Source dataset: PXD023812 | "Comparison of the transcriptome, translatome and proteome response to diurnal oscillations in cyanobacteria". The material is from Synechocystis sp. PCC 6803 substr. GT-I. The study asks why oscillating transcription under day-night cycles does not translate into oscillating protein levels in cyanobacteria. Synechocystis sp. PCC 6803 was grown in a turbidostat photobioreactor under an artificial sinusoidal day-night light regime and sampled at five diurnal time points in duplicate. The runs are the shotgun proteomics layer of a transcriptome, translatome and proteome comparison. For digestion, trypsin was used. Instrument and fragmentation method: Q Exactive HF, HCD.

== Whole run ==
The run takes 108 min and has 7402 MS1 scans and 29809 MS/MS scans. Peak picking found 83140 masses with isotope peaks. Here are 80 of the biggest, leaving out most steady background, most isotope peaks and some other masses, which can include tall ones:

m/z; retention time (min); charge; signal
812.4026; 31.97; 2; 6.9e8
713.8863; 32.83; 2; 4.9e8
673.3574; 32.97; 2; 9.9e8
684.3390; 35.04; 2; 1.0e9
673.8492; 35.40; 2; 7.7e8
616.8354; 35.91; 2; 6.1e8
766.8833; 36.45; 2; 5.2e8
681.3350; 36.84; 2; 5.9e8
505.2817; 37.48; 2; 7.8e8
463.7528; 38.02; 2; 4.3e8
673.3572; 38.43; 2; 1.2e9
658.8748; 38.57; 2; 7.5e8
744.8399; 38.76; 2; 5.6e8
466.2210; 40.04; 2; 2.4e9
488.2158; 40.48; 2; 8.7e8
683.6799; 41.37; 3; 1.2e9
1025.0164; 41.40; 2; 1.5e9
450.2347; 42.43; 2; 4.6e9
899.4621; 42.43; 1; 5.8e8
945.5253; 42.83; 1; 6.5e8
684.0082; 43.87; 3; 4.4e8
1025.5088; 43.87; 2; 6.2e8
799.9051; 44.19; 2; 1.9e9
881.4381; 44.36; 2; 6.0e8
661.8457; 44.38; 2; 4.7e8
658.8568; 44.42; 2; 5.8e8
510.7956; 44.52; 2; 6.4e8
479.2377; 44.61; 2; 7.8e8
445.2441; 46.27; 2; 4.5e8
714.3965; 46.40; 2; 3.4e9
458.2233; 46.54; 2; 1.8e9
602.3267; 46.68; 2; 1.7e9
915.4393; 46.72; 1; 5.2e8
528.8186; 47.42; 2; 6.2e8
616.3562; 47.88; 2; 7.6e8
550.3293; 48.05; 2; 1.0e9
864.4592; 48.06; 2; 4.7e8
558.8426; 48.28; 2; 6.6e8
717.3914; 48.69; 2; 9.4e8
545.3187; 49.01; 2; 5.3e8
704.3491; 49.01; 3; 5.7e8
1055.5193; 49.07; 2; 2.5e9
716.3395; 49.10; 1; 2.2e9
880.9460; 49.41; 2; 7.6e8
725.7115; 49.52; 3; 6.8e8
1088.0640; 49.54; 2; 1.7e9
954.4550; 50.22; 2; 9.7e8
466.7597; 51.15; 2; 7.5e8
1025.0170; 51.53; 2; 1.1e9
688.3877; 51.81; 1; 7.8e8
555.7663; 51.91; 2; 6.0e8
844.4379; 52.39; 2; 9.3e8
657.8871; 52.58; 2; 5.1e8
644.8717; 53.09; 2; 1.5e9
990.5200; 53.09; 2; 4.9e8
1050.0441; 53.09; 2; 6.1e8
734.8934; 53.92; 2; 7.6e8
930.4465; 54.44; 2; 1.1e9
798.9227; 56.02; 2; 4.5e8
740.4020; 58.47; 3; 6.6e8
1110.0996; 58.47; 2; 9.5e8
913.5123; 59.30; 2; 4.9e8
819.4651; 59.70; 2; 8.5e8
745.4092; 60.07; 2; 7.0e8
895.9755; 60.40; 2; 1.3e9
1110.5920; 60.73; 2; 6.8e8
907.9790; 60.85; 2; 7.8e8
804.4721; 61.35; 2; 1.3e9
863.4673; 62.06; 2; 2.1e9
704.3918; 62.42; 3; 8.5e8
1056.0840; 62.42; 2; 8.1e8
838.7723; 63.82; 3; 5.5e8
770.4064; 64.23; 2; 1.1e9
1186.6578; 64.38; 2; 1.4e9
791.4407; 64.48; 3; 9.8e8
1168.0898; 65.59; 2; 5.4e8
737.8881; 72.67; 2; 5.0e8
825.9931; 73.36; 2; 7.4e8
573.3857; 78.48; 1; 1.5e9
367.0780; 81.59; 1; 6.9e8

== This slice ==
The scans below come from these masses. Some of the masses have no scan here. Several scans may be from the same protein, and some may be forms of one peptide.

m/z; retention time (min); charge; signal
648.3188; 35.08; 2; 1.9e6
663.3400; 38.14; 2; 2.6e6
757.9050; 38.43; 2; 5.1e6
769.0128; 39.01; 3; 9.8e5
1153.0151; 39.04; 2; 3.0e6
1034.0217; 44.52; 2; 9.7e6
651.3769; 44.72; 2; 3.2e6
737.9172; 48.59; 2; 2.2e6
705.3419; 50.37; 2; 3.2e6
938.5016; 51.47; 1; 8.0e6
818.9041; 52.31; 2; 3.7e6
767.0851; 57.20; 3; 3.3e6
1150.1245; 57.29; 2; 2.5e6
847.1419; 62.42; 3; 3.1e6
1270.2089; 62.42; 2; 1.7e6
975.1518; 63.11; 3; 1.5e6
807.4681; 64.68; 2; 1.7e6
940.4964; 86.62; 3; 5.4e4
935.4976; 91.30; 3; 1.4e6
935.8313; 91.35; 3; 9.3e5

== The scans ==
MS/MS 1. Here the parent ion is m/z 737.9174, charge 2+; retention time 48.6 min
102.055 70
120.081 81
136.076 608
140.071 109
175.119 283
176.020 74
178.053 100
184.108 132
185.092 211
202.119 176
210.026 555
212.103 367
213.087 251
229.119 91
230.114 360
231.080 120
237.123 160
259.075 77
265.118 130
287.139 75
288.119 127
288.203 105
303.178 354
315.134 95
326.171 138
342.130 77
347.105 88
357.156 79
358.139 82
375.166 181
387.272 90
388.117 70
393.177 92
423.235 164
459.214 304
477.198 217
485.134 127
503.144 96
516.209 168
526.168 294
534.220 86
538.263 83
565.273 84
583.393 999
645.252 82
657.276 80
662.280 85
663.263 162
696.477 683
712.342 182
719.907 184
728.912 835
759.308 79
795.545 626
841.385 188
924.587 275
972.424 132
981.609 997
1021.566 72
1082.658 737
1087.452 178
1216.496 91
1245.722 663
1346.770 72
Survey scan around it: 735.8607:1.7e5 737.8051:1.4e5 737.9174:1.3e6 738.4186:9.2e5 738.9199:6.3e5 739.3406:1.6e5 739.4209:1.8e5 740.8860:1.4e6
Peak annotations: 175.119 y1 +R | 288.203 y2 +I | 387.272 y3 +V | 583.393 y5 +PV | 696.477 y6 +L | 795.545 y7 +V | 924.587 y8 +E | 981.609 y9 +G | 1082.658 y10 +T | 1245.722 y11 +Y | 1346.770 y12 +T | 230.114 b2 +QT | 393.177 b3 +Y | 212.103 b2-H2O | 213.087 b2-NH3 | 375.166 b3-H2O | 477.198 b4-NH3 | 534.220 b5-NH3 | 662.280 b6-H2O | 663.263 b6-NH3 | 202.119 a2 | 728.912 precursor-H2O^2+ | 229.119 int(EV) | 237.123 int(TY-CO) | 265.118 int(TY) | 288.119 int(TGE) | 102.055 imm(E) | 136.076 imm(Y)
Proposed sequence: QTYTGEVLPVVIR [99%]
From: Succinate--CoA ligase (sucC, P72927)

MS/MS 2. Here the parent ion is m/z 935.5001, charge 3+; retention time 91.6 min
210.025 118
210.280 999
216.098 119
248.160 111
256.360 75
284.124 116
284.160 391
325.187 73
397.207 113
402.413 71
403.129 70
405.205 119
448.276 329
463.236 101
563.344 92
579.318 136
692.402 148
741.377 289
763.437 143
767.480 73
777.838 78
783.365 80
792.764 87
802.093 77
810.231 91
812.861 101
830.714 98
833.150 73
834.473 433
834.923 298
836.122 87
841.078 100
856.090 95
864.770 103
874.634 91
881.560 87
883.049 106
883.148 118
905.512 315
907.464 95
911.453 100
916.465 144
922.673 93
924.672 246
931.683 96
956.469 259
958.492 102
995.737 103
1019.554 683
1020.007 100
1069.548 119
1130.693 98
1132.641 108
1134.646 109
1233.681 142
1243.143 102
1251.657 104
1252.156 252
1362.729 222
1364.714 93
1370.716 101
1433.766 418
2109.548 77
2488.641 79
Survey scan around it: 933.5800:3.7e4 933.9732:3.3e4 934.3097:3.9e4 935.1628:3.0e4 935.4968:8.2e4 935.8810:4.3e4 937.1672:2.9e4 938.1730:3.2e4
Peak annotations: 248.160 y2 +TK | 448.276 y4 +SL | 579.318 y5 +M | 692.402 y6 +I | 763.437 y7 +A | 834.473 y8 +A | 905.512 y9 +A | 1019.554 y10 +N | 1132.641 y11 +L | 1233.681 y12 +T | 1362.729 y13 +E | 1433.766 y14 +A | 1251.657 y25^2+ | 1370.716 b14 | 1243.143 y25-NH3^2+ | 284.160 b3-H2O | 284.124 int(PN(deam)A) | 397.207 int(IPN(deam)A) | 1252.156 y25^2+ M+1
Proposed sequence: TSIPN(deam)AISSAVSQIAETLNAAAIMSLTK isolated at M+1 [75%] or TSIPNAISSAVSQ(deam)IAETLNAAAIMSLTK isolated at M+1 [15%]
From: Pyruvate kinase 2 (pyk2, P73534)

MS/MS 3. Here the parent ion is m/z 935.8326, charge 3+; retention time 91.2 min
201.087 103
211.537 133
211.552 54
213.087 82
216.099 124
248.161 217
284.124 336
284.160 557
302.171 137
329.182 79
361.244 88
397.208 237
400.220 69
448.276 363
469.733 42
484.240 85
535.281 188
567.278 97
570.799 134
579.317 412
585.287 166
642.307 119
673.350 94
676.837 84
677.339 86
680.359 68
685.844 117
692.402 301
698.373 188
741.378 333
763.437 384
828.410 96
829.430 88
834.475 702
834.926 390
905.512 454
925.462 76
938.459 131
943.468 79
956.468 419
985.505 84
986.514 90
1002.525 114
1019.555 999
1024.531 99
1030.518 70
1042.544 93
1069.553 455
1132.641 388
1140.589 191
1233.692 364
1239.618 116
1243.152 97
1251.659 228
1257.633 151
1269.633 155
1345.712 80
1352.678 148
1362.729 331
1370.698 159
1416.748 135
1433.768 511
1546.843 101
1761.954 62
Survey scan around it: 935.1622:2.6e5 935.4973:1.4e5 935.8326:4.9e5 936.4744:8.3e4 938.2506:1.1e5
Peak annotations: 248.161 y2 +TK | 361.244 y3 +L | 448.276 y4 +S | 579.317 y5 +M | 692.402 y6 +I | 763.437 y7 +A | 834.475 y8 +A | 905.512 y9 +A | 1019.555 y10 +N | 1132.641 y11 +L | 1233.692 y12 +T | 1362.729 y13 +E | 1433.768 y14 +A | 1546.843 y15 +I | 1761.954 y17 +SQ | 1251.659 y25^2+ | 302.171 b3 +TSI | 585.287 b6 +PN(deam)A | 698.373 b7 +I | 943.468 b10 +SSA | 1042.544 b11 +V | 1257.633 b13 +SQ | 1002.525 y10-NH3 | 1345.712 y13-NH3 | 673.350 y13-NH3^2+ | 1416.748 y14-NH3 | 1243.152 y25-NH3^2+ | 284.160 b3-H2O | 567.278 b6-H2O | 680.359 b7-H2O | 925.462 b10-H2O | 1024.531 b11-H2O | 1239.618 b13-H2O | 201.087 int(AE) | 213.087 int(PN(deam)) | 216.099 int(SQ) | 284.124 int(PN(deam)A) | 329.182 int(SQI) | 397.208 int(IPN(deam)A) | 400.220 int(SQIA) | 484.240 int(PN(deam)AIS)
Proposed sequence: TSIPN(deam)AISSAVSQIAETLNAAAIMSLTK isolated at M+2 [90%]
From: Pyruvate kinase 2 (pyk2, P73534)

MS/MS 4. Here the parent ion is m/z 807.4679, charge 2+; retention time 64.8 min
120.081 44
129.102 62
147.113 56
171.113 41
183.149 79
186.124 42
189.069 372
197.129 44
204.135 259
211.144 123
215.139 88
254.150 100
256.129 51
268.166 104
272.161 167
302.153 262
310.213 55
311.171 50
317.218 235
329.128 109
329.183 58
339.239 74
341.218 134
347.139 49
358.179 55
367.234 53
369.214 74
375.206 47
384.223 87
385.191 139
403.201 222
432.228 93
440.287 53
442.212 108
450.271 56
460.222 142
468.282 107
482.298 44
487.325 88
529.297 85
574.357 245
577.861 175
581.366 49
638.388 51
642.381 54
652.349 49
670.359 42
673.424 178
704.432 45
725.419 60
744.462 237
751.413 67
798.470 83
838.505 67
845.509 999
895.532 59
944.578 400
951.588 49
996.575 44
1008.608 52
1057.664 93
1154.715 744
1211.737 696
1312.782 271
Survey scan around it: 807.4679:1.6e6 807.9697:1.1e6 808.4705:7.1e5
Peak annotations: 147.113 y1 +K | 204.135 y2 +G | 317.218 y3 +I | 487.325 y5 +GI | 574.357 y6 +S | 673.424 y7 +V | 744.462 y8 +A | 845.509 y9 +T | 944.578 y10 +V | 1057.664 y11 +L | 1154.715 y12 +P | 577.861 y12^2+ | 1211.737 y13 +G | 1312.782 y14 +T | 189.069 b2 +MG | 302.153 b3 +L | 403.201 b4 +T | 460.222 b5 +G | 670.359 b7 +PL | 129.102 y1-H2O | 186.124 y2-H2O | 704.432 y15-H2O^2+ | 385.191 b4-H2O | 442.212 b5-H2O | 652.349 b7-H2O | 751.413 b8-H2O | 375.206 a4 | 432.228 a5 | 798.470 precursor-H2O^2+ | 171.113 int(GL) | 183.149 int(PL-CO) | 197.129 int(LT-H2O) | 211.144 int(PL) | 215.139 int(LT) | 254.150 int(GLT-H2O) | 256.129 int(TGP) | 268.166 int(GPL) | 272.161 int(GLT) | 310.213 int(PLV) | 329.183 int(GLTG) | 341.218 int(GIIG) | 367.234 int(GPLV) | 369.214 int(LTGP) | 482.298 int(PLVTA) | 581.366 int(PLVTAV)
Proposed sequence: MGLTGPLVTAVSGIIGK [99%]
From: Succinate--CoA ligase (sucC, P72927)

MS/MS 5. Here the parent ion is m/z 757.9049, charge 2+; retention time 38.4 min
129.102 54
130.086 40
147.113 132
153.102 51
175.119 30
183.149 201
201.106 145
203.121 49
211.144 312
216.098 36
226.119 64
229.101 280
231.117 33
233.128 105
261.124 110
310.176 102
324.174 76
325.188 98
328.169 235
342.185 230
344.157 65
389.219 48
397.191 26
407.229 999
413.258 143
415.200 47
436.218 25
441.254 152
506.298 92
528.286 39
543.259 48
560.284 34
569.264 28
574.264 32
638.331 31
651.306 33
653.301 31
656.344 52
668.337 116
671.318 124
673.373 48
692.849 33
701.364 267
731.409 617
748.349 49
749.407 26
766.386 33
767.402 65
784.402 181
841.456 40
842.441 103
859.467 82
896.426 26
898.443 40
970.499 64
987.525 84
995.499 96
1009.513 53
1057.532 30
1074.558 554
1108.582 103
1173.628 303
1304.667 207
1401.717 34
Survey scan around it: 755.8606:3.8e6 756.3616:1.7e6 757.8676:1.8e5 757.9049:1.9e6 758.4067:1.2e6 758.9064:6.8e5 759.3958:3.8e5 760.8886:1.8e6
Peak annotations: 147.113 y1 +K | 310.176 y2 +Y | 407.229 y3 +P | 506.298 y4 +V | 731.409 y6 +PQ | 859.467 y7 +Q | 987.525 y8 +Q | 1074.558 y9 +S | 1173.628 y10 +V | 1304.667 y11 +M | 1401.717 y12 +P | 701.364 y12^2+ | 211.144 b2 +LP | 342.185 b3 +M | 441.254 b4 +V | 528.286 b5 +S | 656.344 b6 +Q | 784.402 b7 +Q | 1009.513 b9 +PQ | 1108.582 b10 +V | 129.102 y1-H2O | 130.086 y1-NH3 | 389.219 y3-H2O | 842.441 y7-NH3 | 970.499 y8-NH3 | 1057.532 y9-NH3 | 692.849 y12-NH3^2+ | 324.174 b3-H2O | 638.331 b6-H2O | 766.386 b7-H2O | 183.149 a2 | 413.258 a4 | 201.106 int(PM-CO) | 203.121 int(MV-CO) | 216.098 int(SQ) | 226.119 int(QP) | 229.101 int(PM) | 231.117 int(MV) | 233.128 int(PY-CO) | 261.124 int(PY) | 325.188 int(PQV) | 328.169 int(PMV) | 344.157 int(SQQ) | 415.200 int(PMVS) | 543.259 int(PMVSQ) | 671.318 int(PMVSQQ)
Proposed sequence: LPMVSQQPQVPYK [99%]
From: Elongation factor G-like protein (sll0830, Q55421)

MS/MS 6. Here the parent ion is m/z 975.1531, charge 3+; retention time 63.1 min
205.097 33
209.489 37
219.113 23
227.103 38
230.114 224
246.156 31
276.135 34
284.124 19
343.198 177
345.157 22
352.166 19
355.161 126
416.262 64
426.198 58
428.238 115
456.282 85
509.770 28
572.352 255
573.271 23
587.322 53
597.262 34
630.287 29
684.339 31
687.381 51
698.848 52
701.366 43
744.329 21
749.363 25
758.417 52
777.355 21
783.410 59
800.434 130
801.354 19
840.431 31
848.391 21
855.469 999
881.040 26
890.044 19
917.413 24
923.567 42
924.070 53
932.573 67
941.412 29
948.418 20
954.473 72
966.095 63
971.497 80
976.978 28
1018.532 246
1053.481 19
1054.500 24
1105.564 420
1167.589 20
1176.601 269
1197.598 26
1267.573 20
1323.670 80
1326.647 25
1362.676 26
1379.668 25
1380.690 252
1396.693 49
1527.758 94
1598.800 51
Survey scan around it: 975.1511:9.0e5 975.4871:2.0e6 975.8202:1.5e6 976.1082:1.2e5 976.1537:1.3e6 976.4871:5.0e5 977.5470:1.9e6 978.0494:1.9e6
Peak annotations: 246.156 y2 +AR | 416.262 y4 +GL | 572.352 y6 +GV | 687.381 y7 +D | 758.417 y8 +A | 855.469 y9 +P | 428.238 y9^2+ | 1018.532 y10 +Y | 509.770 y10^2+ | 1105.564 y11 +S | 1176.601 y12 +A | 1323.670 y13 +F | 1380.690 y14 +G | 1527.758 y15 +F | 1598.800 y16 +A | 976.978 y19^2+ +PEQ | 230.114 b2 +TQ | 343.198 b3 +I | 456.282 b4 +L | 587.322 b5 +M | 701.366 b6 +N | 800.434 b7 +V | 971.497 b9 +GN | 1197.598 b11 +PE | 1396.693 b13 +QA | 1362.676 y14-H2O | 684.339 b6-NH3 | 783.410 b7-NH3 | 840.431 b8-NH3 | 954.473 b9-NH3 | 1379.668 b13-NH3 | 205.097 int(FG) | 219.113 int(AF) | 227.103 int(PE) | 276.135 int(AFG) | 284.124 int(PAD) | 345.157 int(MNV) | 352.166 int(FGF) | 355.161 int(PEQ) | 426.198 int(PEQA) | 573.271 int(PEQAF) | 630.287 int(PEQAFG)
Proposed sequence: TQILMNVGNPEQAFGFASYPADGVGLAR [99%]
From: Phosphoenolpyruvate synthase (ppsA, Q55905)

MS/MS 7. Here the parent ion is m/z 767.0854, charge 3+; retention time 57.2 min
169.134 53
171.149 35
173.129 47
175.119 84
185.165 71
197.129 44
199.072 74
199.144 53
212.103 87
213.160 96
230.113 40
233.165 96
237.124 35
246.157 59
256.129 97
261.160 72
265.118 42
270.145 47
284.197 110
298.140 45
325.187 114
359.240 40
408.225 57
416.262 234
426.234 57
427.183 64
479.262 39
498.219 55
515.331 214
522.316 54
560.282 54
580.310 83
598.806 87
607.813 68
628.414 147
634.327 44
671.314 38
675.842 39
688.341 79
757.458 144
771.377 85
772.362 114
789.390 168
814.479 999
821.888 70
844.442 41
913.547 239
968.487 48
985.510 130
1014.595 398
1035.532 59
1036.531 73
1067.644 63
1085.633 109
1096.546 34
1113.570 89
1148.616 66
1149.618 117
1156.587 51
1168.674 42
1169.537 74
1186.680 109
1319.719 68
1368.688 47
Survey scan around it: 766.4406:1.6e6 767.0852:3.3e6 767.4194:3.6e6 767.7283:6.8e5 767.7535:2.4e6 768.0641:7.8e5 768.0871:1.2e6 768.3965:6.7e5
Peak annotations: 175.119 y1 +R | 246.157 y2 +A | 359.240 y3 +L | 416.262 y4 +G | 515.331 y5 +V | 628.414 y6 +I | 757.458 y7 +E | 814.479 y8 +G | 913.547 y9 +V | 1014.595 y10 +T | 1085.633 y11 +A | 1186.680 y12 +T | 261.160 b2 +LF | 560.282 b5 +GNQ | 688.341 b6 +Q | 789.390 b7 +T | 985.510 b9 +PV | 1113.570 b10 +Q | 1168.674 y12-H2O | 671.314 b6-NH3 | 771.377 b7-H2O | 772.362 b7-NH3 | 968.487 b9-NH3 | 1096.546 b10-NH3 | 1368.688 b13-H2O | 233.165 a2 | 169.134 int(PV-CO) | 185.165 int(IV-CO) | 197.129 int(PV) | 212.103 int(QT-H2O) | 213.160 int(IV) | 230.113 int(QT) | 325.187 int(PVQ) | 426.234 int(QTPV)
Proposed sequence: LFGNQQTPVQTATVGEIVGLAR [99%]
From: Elongation factor G-like protein (sll0830, Q55421)

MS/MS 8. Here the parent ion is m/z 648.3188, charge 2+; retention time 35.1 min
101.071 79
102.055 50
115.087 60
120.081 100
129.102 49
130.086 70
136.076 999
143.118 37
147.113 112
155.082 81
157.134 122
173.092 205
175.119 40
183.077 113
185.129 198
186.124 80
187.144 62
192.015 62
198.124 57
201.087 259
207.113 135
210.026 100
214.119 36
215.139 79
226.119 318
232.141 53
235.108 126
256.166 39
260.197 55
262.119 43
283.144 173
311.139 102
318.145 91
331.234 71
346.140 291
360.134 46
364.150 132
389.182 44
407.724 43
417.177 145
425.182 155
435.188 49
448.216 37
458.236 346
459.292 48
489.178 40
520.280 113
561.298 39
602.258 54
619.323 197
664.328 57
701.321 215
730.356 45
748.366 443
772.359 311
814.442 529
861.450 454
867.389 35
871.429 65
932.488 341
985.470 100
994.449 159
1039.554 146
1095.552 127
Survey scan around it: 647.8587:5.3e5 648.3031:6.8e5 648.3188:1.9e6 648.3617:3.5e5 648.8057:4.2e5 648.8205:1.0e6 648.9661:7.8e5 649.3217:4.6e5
Peak annotations: 147.113 y1 +K | 260.197 y2 +L | 331.234 y3 +A | 459.292 y4 +Q | 619.323 y5 +C(cam) | 748.366 y6 +E | 861.450 y7 +L | 932.488 y8 +A | 1095.552 y9 +Y | 201.087 b2 +EA | 364.150 b3 +Y | 435.188 b4 +A | 129.102 y1-H2O | 130.086 y1-NH3 | 730.356 y6-H2O | 458.236 y8-NH3^2+ | 183.077 b2-H2O | 346.140 b3-H2O | 417.177 b4-H2O | 102.055 a1 | 173.092 a2 | 157.134 int(AL-CO) | 185.129 int(AL) | 207.113 int(AY-CO) | 235.108 int(AY) | 360.134 int(C(cam)QA) | 489.178 int(EC(cam)QA) | 101.071 imm(Q) | 136.076 imm(Y)
Proposed sequence: EAYALEC(cam)QALK [99%]
From: Phosphoenolpyruvate synthase (ppsA, Q55905)
Likely also present: YFNVAGADPEGR/2 at m/z 648.30, with 175.119 y1 | 232.141 y2 | 311.139 b2 | 425.182 b3 | 701.321 y7 | 772.359 y8 | 871.429 y9 | 985.470 y10

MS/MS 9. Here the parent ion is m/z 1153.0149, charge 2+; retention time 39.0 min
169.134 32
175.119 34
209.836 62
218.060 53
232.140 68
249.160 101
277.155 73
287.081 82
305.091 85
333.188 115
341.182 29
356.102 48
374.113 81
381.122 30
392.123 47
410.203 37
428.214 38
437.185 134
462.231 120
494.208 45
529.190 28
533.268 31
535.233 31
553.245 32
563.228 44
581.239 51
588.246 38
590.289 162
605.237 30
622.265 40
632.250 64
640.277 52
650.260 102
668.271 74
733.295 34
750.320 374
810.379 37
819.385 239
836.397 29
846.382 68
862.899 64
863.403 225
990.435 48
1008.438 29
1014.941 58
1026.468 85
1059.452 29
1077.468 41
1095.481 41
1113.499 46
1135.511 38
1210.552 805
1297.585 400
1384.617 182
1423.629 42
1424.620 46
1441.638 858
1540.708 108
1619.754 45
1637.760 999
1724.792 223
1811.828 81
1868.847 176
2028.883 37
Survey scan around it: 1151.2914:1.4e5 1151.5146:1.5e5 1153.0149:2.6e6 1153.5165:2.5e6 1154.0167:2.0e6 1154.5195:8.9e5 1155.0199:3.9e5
Peak annotations: 175.119 y1 +R | 232.140 y2 +G | 333.188 y3 +T | 462.231 y4 +E | 533.268 y5 +A | 590.289 y6 +G | 750.320 y7 +C(cam) | 863.403 y8 +I | 1026.468 y9 +Y | 1113.499 y10 +S | 1210.552 y11 +P | 1297.585 y12 +S | 1384.617 y13 +S | 1441.638 y14 +G | 1540.708 y15 +V | 1637.760 y16 +P | 819.385 y16^2+ | 1724.792 y17 +S | 862.899 y17^2+ | 1811.828 y18 +S | 1868.847 y19 +G | 2028.883 y20 +C(cam) | 1014.941 y20^2+ | 277.155 b2 +YL | 437.185 b3 +C(cam) | 494.208 b4 +G | 581.239 b5 +S | 668.271 b6 +S | 1008.438 b10 | 1095.481 b11 +S | 733.295 y7-NH3 | 1423.629 y14-H2O | 1619.754 y16-H2O | 810.379 y16-H2O^2+ | 563.228 b5-H2O | 650.260 b6-H2O | 846.382 b8-H2O | 990.435 b10-H2O | 1077.468 b11-H2O | 1424.620 b14-H2O | 249.160 a2 | 553.245 a5 | 640.277 a6 | 218.060 int(C(cam)G) | 287.081 int(C(cam)GS-H2O) | 305.091 int(C(cam)GS) | 341.182 int(SPVG) | 392.123 int(C(cam)GSS) | 428.214 int(PVGSS)
Proposed sequence: YLC(cam)GSSPVGSSPSYIC(cam)GAETGR [99%]
From: Slr1232 protein (slr1232, P73477)

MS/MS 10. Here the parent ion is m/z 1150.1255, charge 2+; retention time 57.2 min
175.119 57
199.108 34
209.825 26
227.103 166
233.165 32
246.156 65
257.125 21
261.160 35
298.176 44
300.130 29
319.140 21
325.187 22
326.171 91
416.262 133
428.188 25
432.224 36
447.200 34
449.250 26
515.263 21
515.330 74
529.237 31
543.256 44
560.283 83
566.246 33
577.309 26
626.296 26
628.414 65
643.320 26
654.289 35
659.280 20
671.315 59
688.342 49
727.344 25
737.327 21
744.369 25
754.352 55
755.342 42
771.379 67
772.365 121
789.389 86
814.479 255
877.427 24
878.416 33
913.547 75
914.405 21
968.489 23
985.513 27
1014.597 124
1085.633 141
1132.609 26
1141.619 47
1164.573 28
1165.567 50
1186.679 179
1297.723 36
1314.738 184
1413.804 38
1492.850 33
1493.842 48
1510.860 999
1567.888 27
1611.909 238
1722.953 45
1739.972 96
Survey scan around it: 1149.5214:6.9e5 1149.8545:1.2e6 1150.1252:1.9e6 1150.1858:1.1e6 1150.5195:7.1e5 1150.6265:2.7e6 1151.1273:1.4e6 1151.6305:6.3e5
The same neutral mass as scan 7, in a different charge state and at about the same time. Shared peaks include that scan's y4, y5, y6, y8, y9, y10, y11 and y12.
Peak annotations: 175.119 y1 +R | 246.156 y2 +A | 416.262 y4 +GL | 515.330 y5 +V | 628.414 y6 +I | 814.479 y8 +GE | 913.547 y9 +V | 1014.597 y10 +T | 1085.633 y11 +A | 1186.679 y12 +T | 1314.738 y13 +Q | 1413.804 y14 +V | 1510.860 y15 +P | 1611.909 y16 +T | 1739.972 y17 +Q | 261.160 b2 +LF | 432.224 b4 +GN | 560.283 b5 +Q | 688.342 b6 +Q | 789.389 b7 +T | 985.513 b9 +PV | 1297.723 y13-NH3 | 1492.850 y15-H2O | 1493.842 y15-NH3 | 1722.953 y17-NH3 | 543.256 b5-NH3 | 671.315 b6-NH3 | 771.379 b7-H2O | 772.365 b7-NH3 | 968.489 b9-NH3 | 233.165 a2 | 1141.619 precursor-NH3^2+ | 199.108 int(TP) | 257.125 int(QQ) | 298.176 int(TPV) | 300.130 int(GNQ) | 319.140 int(FGN) | 325.187 int(PVQ) | 428.188 int(GNQQ) | 447.200 int(FGNQ)
Proposed sequence: LFGNQQTPVQTATVGEIVGLAR [99%]
From: Elongation factor G-like protein (sll0830, Q55421)

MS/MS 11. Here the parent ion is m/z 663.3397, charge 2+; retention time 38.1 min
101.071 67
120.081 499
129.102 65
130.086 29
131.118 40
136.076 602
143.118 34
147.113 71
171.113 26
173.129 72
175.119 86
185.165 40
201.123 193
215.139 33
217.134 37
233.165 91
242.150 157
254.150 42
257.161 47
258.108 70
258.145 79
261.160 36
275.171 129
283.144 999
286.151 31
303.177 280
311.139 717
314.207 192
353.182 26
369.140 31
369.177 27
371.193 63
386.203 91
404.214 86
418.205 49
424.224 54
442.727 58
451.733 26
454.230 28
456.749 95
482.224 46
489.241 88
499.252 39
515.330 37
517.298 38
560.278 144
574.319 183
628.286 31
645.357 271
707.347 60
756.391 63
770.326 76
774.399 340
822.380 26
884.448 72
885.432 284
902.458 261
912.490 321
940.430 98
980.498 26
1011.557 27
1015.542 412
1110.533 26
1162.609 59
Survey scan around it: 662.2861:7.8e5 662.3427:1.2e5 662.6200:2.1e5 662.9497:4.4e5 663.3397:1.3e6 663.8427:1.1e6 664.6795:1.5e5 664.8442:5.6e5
Peak annotations: 147.113 y1 +K | 275.171 y2 +Q | 404.214 y3 +E | 517.298 y4 +L | 574.319 y5 +G | 645.357 y6 +A | 774.399 y7 +E | 902.458 y8 +Q | 451.733 y8^2+ | 1015.542 y9 +I | 1162.609 y10 +F | 311.139 b2 +YF | 424.224 b3 +I | 129.102 y1-H2O | 130.086 y1-NH3 | 257.161 y2-H2O | 258.145 y2-NH3 | 386.203 y3-H2O | 756.391 y7-H2O | 884.448 y8-H2O | 885.432 y8-NH3 | 442.727 y8-H2O^2+ | 283.144 a2 | 143.118 int(GL-CO) | 171.113 int(GL) | 233.165 int(FI-CO) | 242.150 int(IQ) | 258.108 int(QE) | 261.160 int(FI) | 353.182 int(IQE-H2O) | 371.193 int(IQE) | 101.071 imm(Q) | 120.081 imm(F) | 136.076 imm(Y)
Proposed sequence: YFIQEAGLEQK [99%]
From: Phosphoenolpyruvate synthase (ppsA, Q55905)

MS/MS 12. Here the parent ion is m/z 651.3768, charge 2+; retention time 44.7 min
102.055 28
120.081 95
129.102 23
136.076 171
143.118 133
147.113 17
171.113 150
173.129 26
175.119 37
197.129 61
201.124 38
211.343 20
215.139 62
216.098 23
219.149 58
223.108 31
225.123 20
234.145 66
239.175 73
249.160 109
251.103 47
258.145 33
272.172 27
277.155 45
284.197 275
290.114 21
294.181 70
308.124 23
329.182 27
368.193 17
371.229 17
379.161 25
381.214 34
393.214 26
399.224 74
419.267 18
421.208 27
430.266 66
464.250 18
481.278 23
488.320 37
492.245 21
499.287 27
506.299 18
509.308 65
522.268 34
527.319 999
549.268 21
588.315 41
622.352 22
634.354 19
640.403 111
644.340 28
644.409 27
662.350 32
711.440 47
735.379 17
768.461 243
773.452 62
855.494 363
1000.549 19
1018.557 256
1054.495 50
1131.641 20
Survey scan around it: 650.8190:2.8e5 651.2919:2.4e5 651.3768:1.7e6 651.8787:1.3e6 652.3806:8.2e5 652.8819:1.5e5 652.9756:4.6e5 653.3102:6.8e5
Peak annotations: 147.113 y1 +K | 234.145 y2 +S | 430.266 y4 +PV | 527.319 y5 +P | 640.403 y6 +L | 711.440 y7 +A | 768.461 y8 +G | 855.494 y9 +S | 1018.557 y10 +Y | 1131.641 y11 +I | 171.113 b2 +GL | 284.197 b3 +I | 662.350 b7 | 129.102 y1-H2O | 509.308 y5-H2O | 1000.549 y10-H2O | 644.340 b7-H2O | 143.118 a2 | 634.354 a7 | 197.129 int(PV) | 216.098 int(SGA) | 223.108 int(YS-CO) | 249.160 int(IY-CO) | 251.103 int(YS) | 277.155 int(IY) | 290.114 int(YSG-H2O) | 294.181 int(PPV) | 308.124 int(YSG) | 329.182 int(SGAL) | 379.161 int(YSGA) | 381.214 int(PPVS) | 421.208 int(IYSG) | 136.076 imm(Y)
Proposed sequence: GLIYSGALPPVSK [99%]
From: Pyruvate kinase 2 (pyk2, P73534)

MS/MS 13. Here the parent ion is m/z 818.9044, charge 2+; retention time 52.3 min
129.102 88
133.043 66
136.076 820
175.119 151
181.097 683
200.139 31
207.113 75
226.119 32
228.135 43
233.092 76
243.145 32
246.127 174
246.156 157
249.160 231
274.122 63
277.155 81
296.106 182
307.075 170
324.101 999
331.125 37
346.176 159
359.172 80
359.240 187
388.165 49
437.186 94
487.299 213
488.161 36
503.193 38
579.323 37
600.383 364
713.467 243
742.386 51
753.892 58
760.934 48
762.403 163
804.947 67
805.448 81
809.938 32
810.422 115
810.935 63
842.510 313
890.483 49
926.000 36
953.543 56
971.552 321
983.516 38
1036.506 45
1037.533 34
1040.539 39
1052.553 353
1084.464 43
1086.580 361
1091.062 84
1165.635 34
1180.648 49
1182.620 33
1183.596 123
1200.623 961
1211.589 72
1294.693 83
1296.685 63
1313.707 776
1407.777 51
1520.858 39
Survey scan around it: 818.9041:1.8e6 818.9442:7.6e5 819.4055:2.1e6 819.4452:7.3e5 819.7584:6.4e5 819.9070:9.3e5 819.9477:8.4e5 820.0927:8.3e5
Peak annotations: 175.119 y1 +R | 246.156 y2 +A | 359.240 y3 +L | 487.299 y4 +Q | 600.383 y5 +L | 713.467 y6 +I | 842.510 y7 +E | 971.552 y8 +E | 1086.580 y9 +D | 1200.623 y10 +N | 1313.707 y11 +I | 324.101 b2 +YC(cam) | 437.186 b3 +I | 953.543 y8-H2O | 1182.620 y10-H2O | 1183.596 y10-NH3 | 1296.685 y11-NH3 | 296.106 a2 | 200.139 int(IN-CO) | 228.135 int(IN) | 246.127 int(C(cam)I-CO) | 274.122 int(C(cam)I) | 388.165 int(C(cam)IN) | 488.161 int(NDEE) | 503.193 int(C(cam)IND) | 133.043 imm(C(cam)) | 136.076 imm(Y)
Proposed sequence: YC(cam)INDEEILQLAR [99%]
From: Phosphoenolpyruvate synthase (ppsA, Q55905)

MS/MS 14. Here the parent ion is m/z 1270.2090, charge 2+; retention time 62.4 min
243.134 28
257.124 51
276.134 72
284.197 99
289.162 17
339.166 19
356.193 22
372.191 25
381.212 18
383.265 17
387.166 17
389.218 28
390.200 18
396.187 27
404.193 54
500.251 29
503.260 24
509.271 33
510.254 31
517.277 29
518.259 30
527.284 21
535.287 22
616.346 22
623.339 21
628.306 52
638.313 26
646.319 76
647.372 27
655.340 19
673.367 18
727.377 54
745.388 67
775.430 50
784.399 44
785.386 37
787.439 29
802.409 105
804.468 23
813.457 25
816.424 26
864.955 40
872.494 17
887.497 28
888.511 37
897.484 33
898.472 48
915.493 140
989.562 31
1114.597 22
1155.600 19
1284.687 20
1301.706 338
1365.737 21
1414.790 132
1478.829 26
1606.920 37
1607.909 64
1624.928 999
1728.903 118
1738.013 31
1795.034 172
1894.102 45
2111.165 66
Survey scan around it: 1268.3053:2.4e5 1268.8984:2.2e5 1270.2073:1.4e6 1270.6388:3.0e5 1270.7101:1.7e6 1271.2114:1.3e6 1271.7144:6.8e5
Peak annotations: 647.372 y6 | 775.430 y7 +Q | 888.511 y8 +I | 989.562 y9 +T | 1301.706 y12 +PSQ | 1414.790 y13 +L | 1624.928 y15 +PI | 1738.013 y16 +I | 1795.034 y17 +G | 1894.102 y18 +V | 243.134 b2 +EL | 390.200 b3 +F | 518.259 b4 +Q | 646.319 b5 +Q | 745.388 b6 +V | 802.409 b7 +G | 915.493 b8 +I | 1284.687 y12-NH3 | 1606.920 y15-H2O | 1607.909 y15-NH3 | 372.191 b3-H2O | 500.251 b4-H2O | 628.306 b5-H2O | 727.377 b6-H2O | 784.399 b7-H2O | 785.386 b7-NH3 | 897.484 b8-H2O | 898.472 b8-NH3 | 887.497 a8 | 257.124 int(QQ) | 276.134 int(FQ) | 356.193 int(QQV) | 389.218 int(LFQ) | 404.193 int(FQQ) | 503.260 int(FQQV) | 517.277 int(LFQQ) | 527.284 int(PSQTI) | 655.340 int(PSQTIQ)
Proposed sequence: ELFQQVGIPILPSQTIQNTTALK [99%]
From: Succinate--CoA ligase (sucC, P72927)

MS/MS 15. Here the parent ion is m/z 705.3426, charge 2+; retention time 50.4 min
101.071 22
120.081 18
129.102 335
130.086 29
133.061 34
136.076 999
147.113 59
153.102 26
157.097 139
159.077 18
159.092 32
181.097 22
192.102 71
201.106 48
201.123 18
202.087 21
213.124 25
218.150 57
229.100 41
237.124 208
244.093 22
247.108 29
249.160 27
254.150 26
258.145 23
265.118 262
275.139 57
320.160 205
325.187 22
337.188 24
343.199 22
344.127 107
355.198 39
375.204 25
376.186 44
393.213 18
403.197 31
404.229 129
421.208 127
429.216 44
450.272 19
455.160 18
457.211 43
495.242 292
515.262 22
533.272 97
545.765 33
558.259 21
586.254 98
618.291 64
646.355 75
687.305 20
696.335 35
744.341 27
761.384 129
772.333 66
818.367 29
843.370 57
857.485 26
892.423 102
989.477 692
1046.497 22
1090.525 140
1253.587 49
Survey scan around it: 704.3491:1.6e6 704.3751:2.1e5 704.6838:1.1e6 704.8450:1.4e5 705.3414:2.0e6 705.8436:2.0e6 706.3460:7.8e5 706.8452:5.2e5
Peak annotations: 147.113 y1 +K | 218.150 y2 +A | 404.229 y3 +W | 533.272 y4 +E | 646.355 y5 +I | 761.384 y6 +D | 892.423 y7 +M | 989.477 y8 +P | 495.242 y8^2+ | 1090.525 y9 +T | 545.765 y9^2+ | 1253.587 y10 +Y | 157.097 b2 +GV | 320.160 b3 +Y | 421.208 b4 +T | 130.086 y1-NH3 | 201.123 y2-NH3 | 515.262 y4-H2O | 618.291 y10-H2O^2+ | 403.197 b4-H2O | 129.102 a2 | 393.213 a4 | 696.335 precursor-H2O^2+ | 201.106 int(PM-CO) | 229.100 int(PM) | 237.124 int(YT-CO) | 247.108 int(YT-H2O) | 265.118 int(YT) | 344.127 int(PMD) | 429.216 int(IEW) | 457.211 int(PMDI) | 586.254 int(PMDIE) | 772.333 int(PMDIEW) | 136.076 imm(Y) | 159.092 imm(W)
Proposed sequence: GVYTPMDIEWAK [99%]
From: Phosphoenolpyruvate synthase (ppsA, Q55905)

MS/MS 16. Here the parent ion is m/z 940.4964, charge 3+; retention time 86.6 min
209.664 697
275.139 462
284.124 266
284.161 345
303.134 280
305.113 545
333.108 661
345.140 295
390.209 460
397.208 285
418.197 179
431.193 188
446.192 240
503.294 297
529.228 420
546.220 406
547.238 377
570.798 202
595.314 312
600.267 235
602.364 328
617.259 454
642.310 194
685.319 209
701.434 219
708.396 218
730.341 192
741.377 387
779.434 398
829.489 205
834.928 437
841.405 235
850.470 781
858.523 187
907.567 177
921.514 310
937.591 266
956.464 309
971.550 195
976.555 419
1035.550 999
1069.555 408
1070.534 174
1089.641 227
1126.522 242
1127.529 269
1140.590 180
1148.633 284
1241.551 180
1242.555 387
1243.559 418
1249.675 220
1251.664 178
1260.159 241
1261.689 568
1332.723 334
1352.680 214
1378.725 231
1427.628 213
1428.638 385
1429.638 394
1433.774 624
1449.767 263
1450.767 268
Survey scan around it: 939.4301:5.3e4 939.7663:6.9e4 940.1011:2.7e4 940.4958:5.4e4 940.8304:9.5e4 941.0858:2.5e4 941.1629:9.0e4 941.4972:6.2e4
Peak annotations: 595.314 y5 | 708.396 y6 +I | 779.434 y7 +A | 850.470 y8 +A | 921.514 y9 +A | 1035.550 y10 +N | 1148.633 y11 +L | 1249.675 y12 +T | 1378.725 y13 +E | 1449.767 y14 +A | 971.550 y10-CH4SO | 284.161 b3-H2O | 284.124 int(PN(deam)A) | 397.208 int(IPN(deam)A) | 1450.767 y14 M+1
Proposed sequence: TSIPN(deam)AISSAVSQIAETLNAAAIM(ox)SLTK [65%] or TSIPNAISSAVSQ(deam)IAETLNAAAIM(ox)SLTK [10%]
The peaks do not settle the modification site.
From: Pyruvate kinase 2 (pyk2, P73534), if the peptide is right

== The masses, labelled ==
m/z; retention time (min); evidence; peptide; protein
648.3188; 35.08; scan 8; EAYALEC(cam)QALK; ppsA
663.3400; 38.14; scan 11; YFIQEAGLEQK; ppsA
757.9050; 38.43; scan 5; LPMVSQQPQVPYK; sll0830
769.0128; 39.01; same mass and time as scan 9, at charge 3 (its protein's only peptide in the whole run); YLC(cam)GSSPVGSSPSYIC(cam)GAETGR; Slr1232 protein (P73477) (rests on one peptide)
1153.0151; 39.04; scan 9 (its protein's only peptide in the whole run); YLC(cam)GSSPVGSSPSYIC(cam)GAETGR; Slr1232 protein (P73477) (rests on one peptide)
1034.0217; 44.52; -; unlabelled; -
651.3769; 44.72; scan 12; GLIYSGALPPVSK; pyk2
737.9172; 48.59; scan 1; QTYTGEVLPVVIR; sucC
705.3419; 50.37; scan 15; GVYTPMDIEWAK; ppsA
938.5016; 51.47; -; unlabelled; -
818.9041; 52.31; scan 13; YC(cam)INDEEILQLAR; ppsA
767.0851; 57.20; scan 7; LFGNQQTPVQTATVGEIVGLAR; sll0830
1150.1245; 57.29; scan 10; LFGNQQTPVQTATVGEIVGLAR; sll0830
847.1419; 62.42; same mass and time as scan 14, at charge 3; ELFQQVGIPILPSQTIQNTTALK; sucC
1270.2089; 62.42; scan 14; ELFQQVGIPILPSQTIQNTTALK; sucC
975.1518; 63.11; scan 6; TQILMNVGNPEQAFGFASYPADGVGLAR; ppsA
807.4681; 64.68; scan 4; MGLTGPLVTAVSGIIGK; sucC
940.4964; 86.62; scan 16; TSIPN(deam)AISSAVSQIAETLNAAAIM(ox)SLTK (uncertain); pyk2, if the peptide is right
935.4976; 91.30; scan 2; TSIPN(deam)AISSAVSQIAETLNAAAIMSLTK isolated at M+1 (uncertain); pyk2
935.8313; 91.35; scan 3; TSIPN(deam)AISSAVSQIAETLNAAAIMSLTK isolated at M+2; pyk2

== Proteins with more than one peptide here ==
- Scans 1, 4 and 14: 3 peptides of Succinate--CoA ligase (sucC, P72927). These scans cover residues 10-32, 151-167 and 345-357 of its 401 residues.
- Scans 2, 3 and 12: 2 peptides of Pyruvate kinase 2 (pyk2, P73534). These scans cover residues 357-384 and 578-590 of its 591 residues. Scan 16 may belong here too.
- Scans 5, 7 and 10: 2 peptides of Elongation factor G-like protein (sll0830, Q55421). These scans cover residues 337-358 and 449-461 of its 669 residues.
- Scans 6, 8, 11, 13 and 15: 5 peptides of Phosphoenolpyruvate synthase (ppsA, Q55905). These scans cover residues 67-77, 305-317, 331-342, 505-532 and 643-653 of its 818 residues.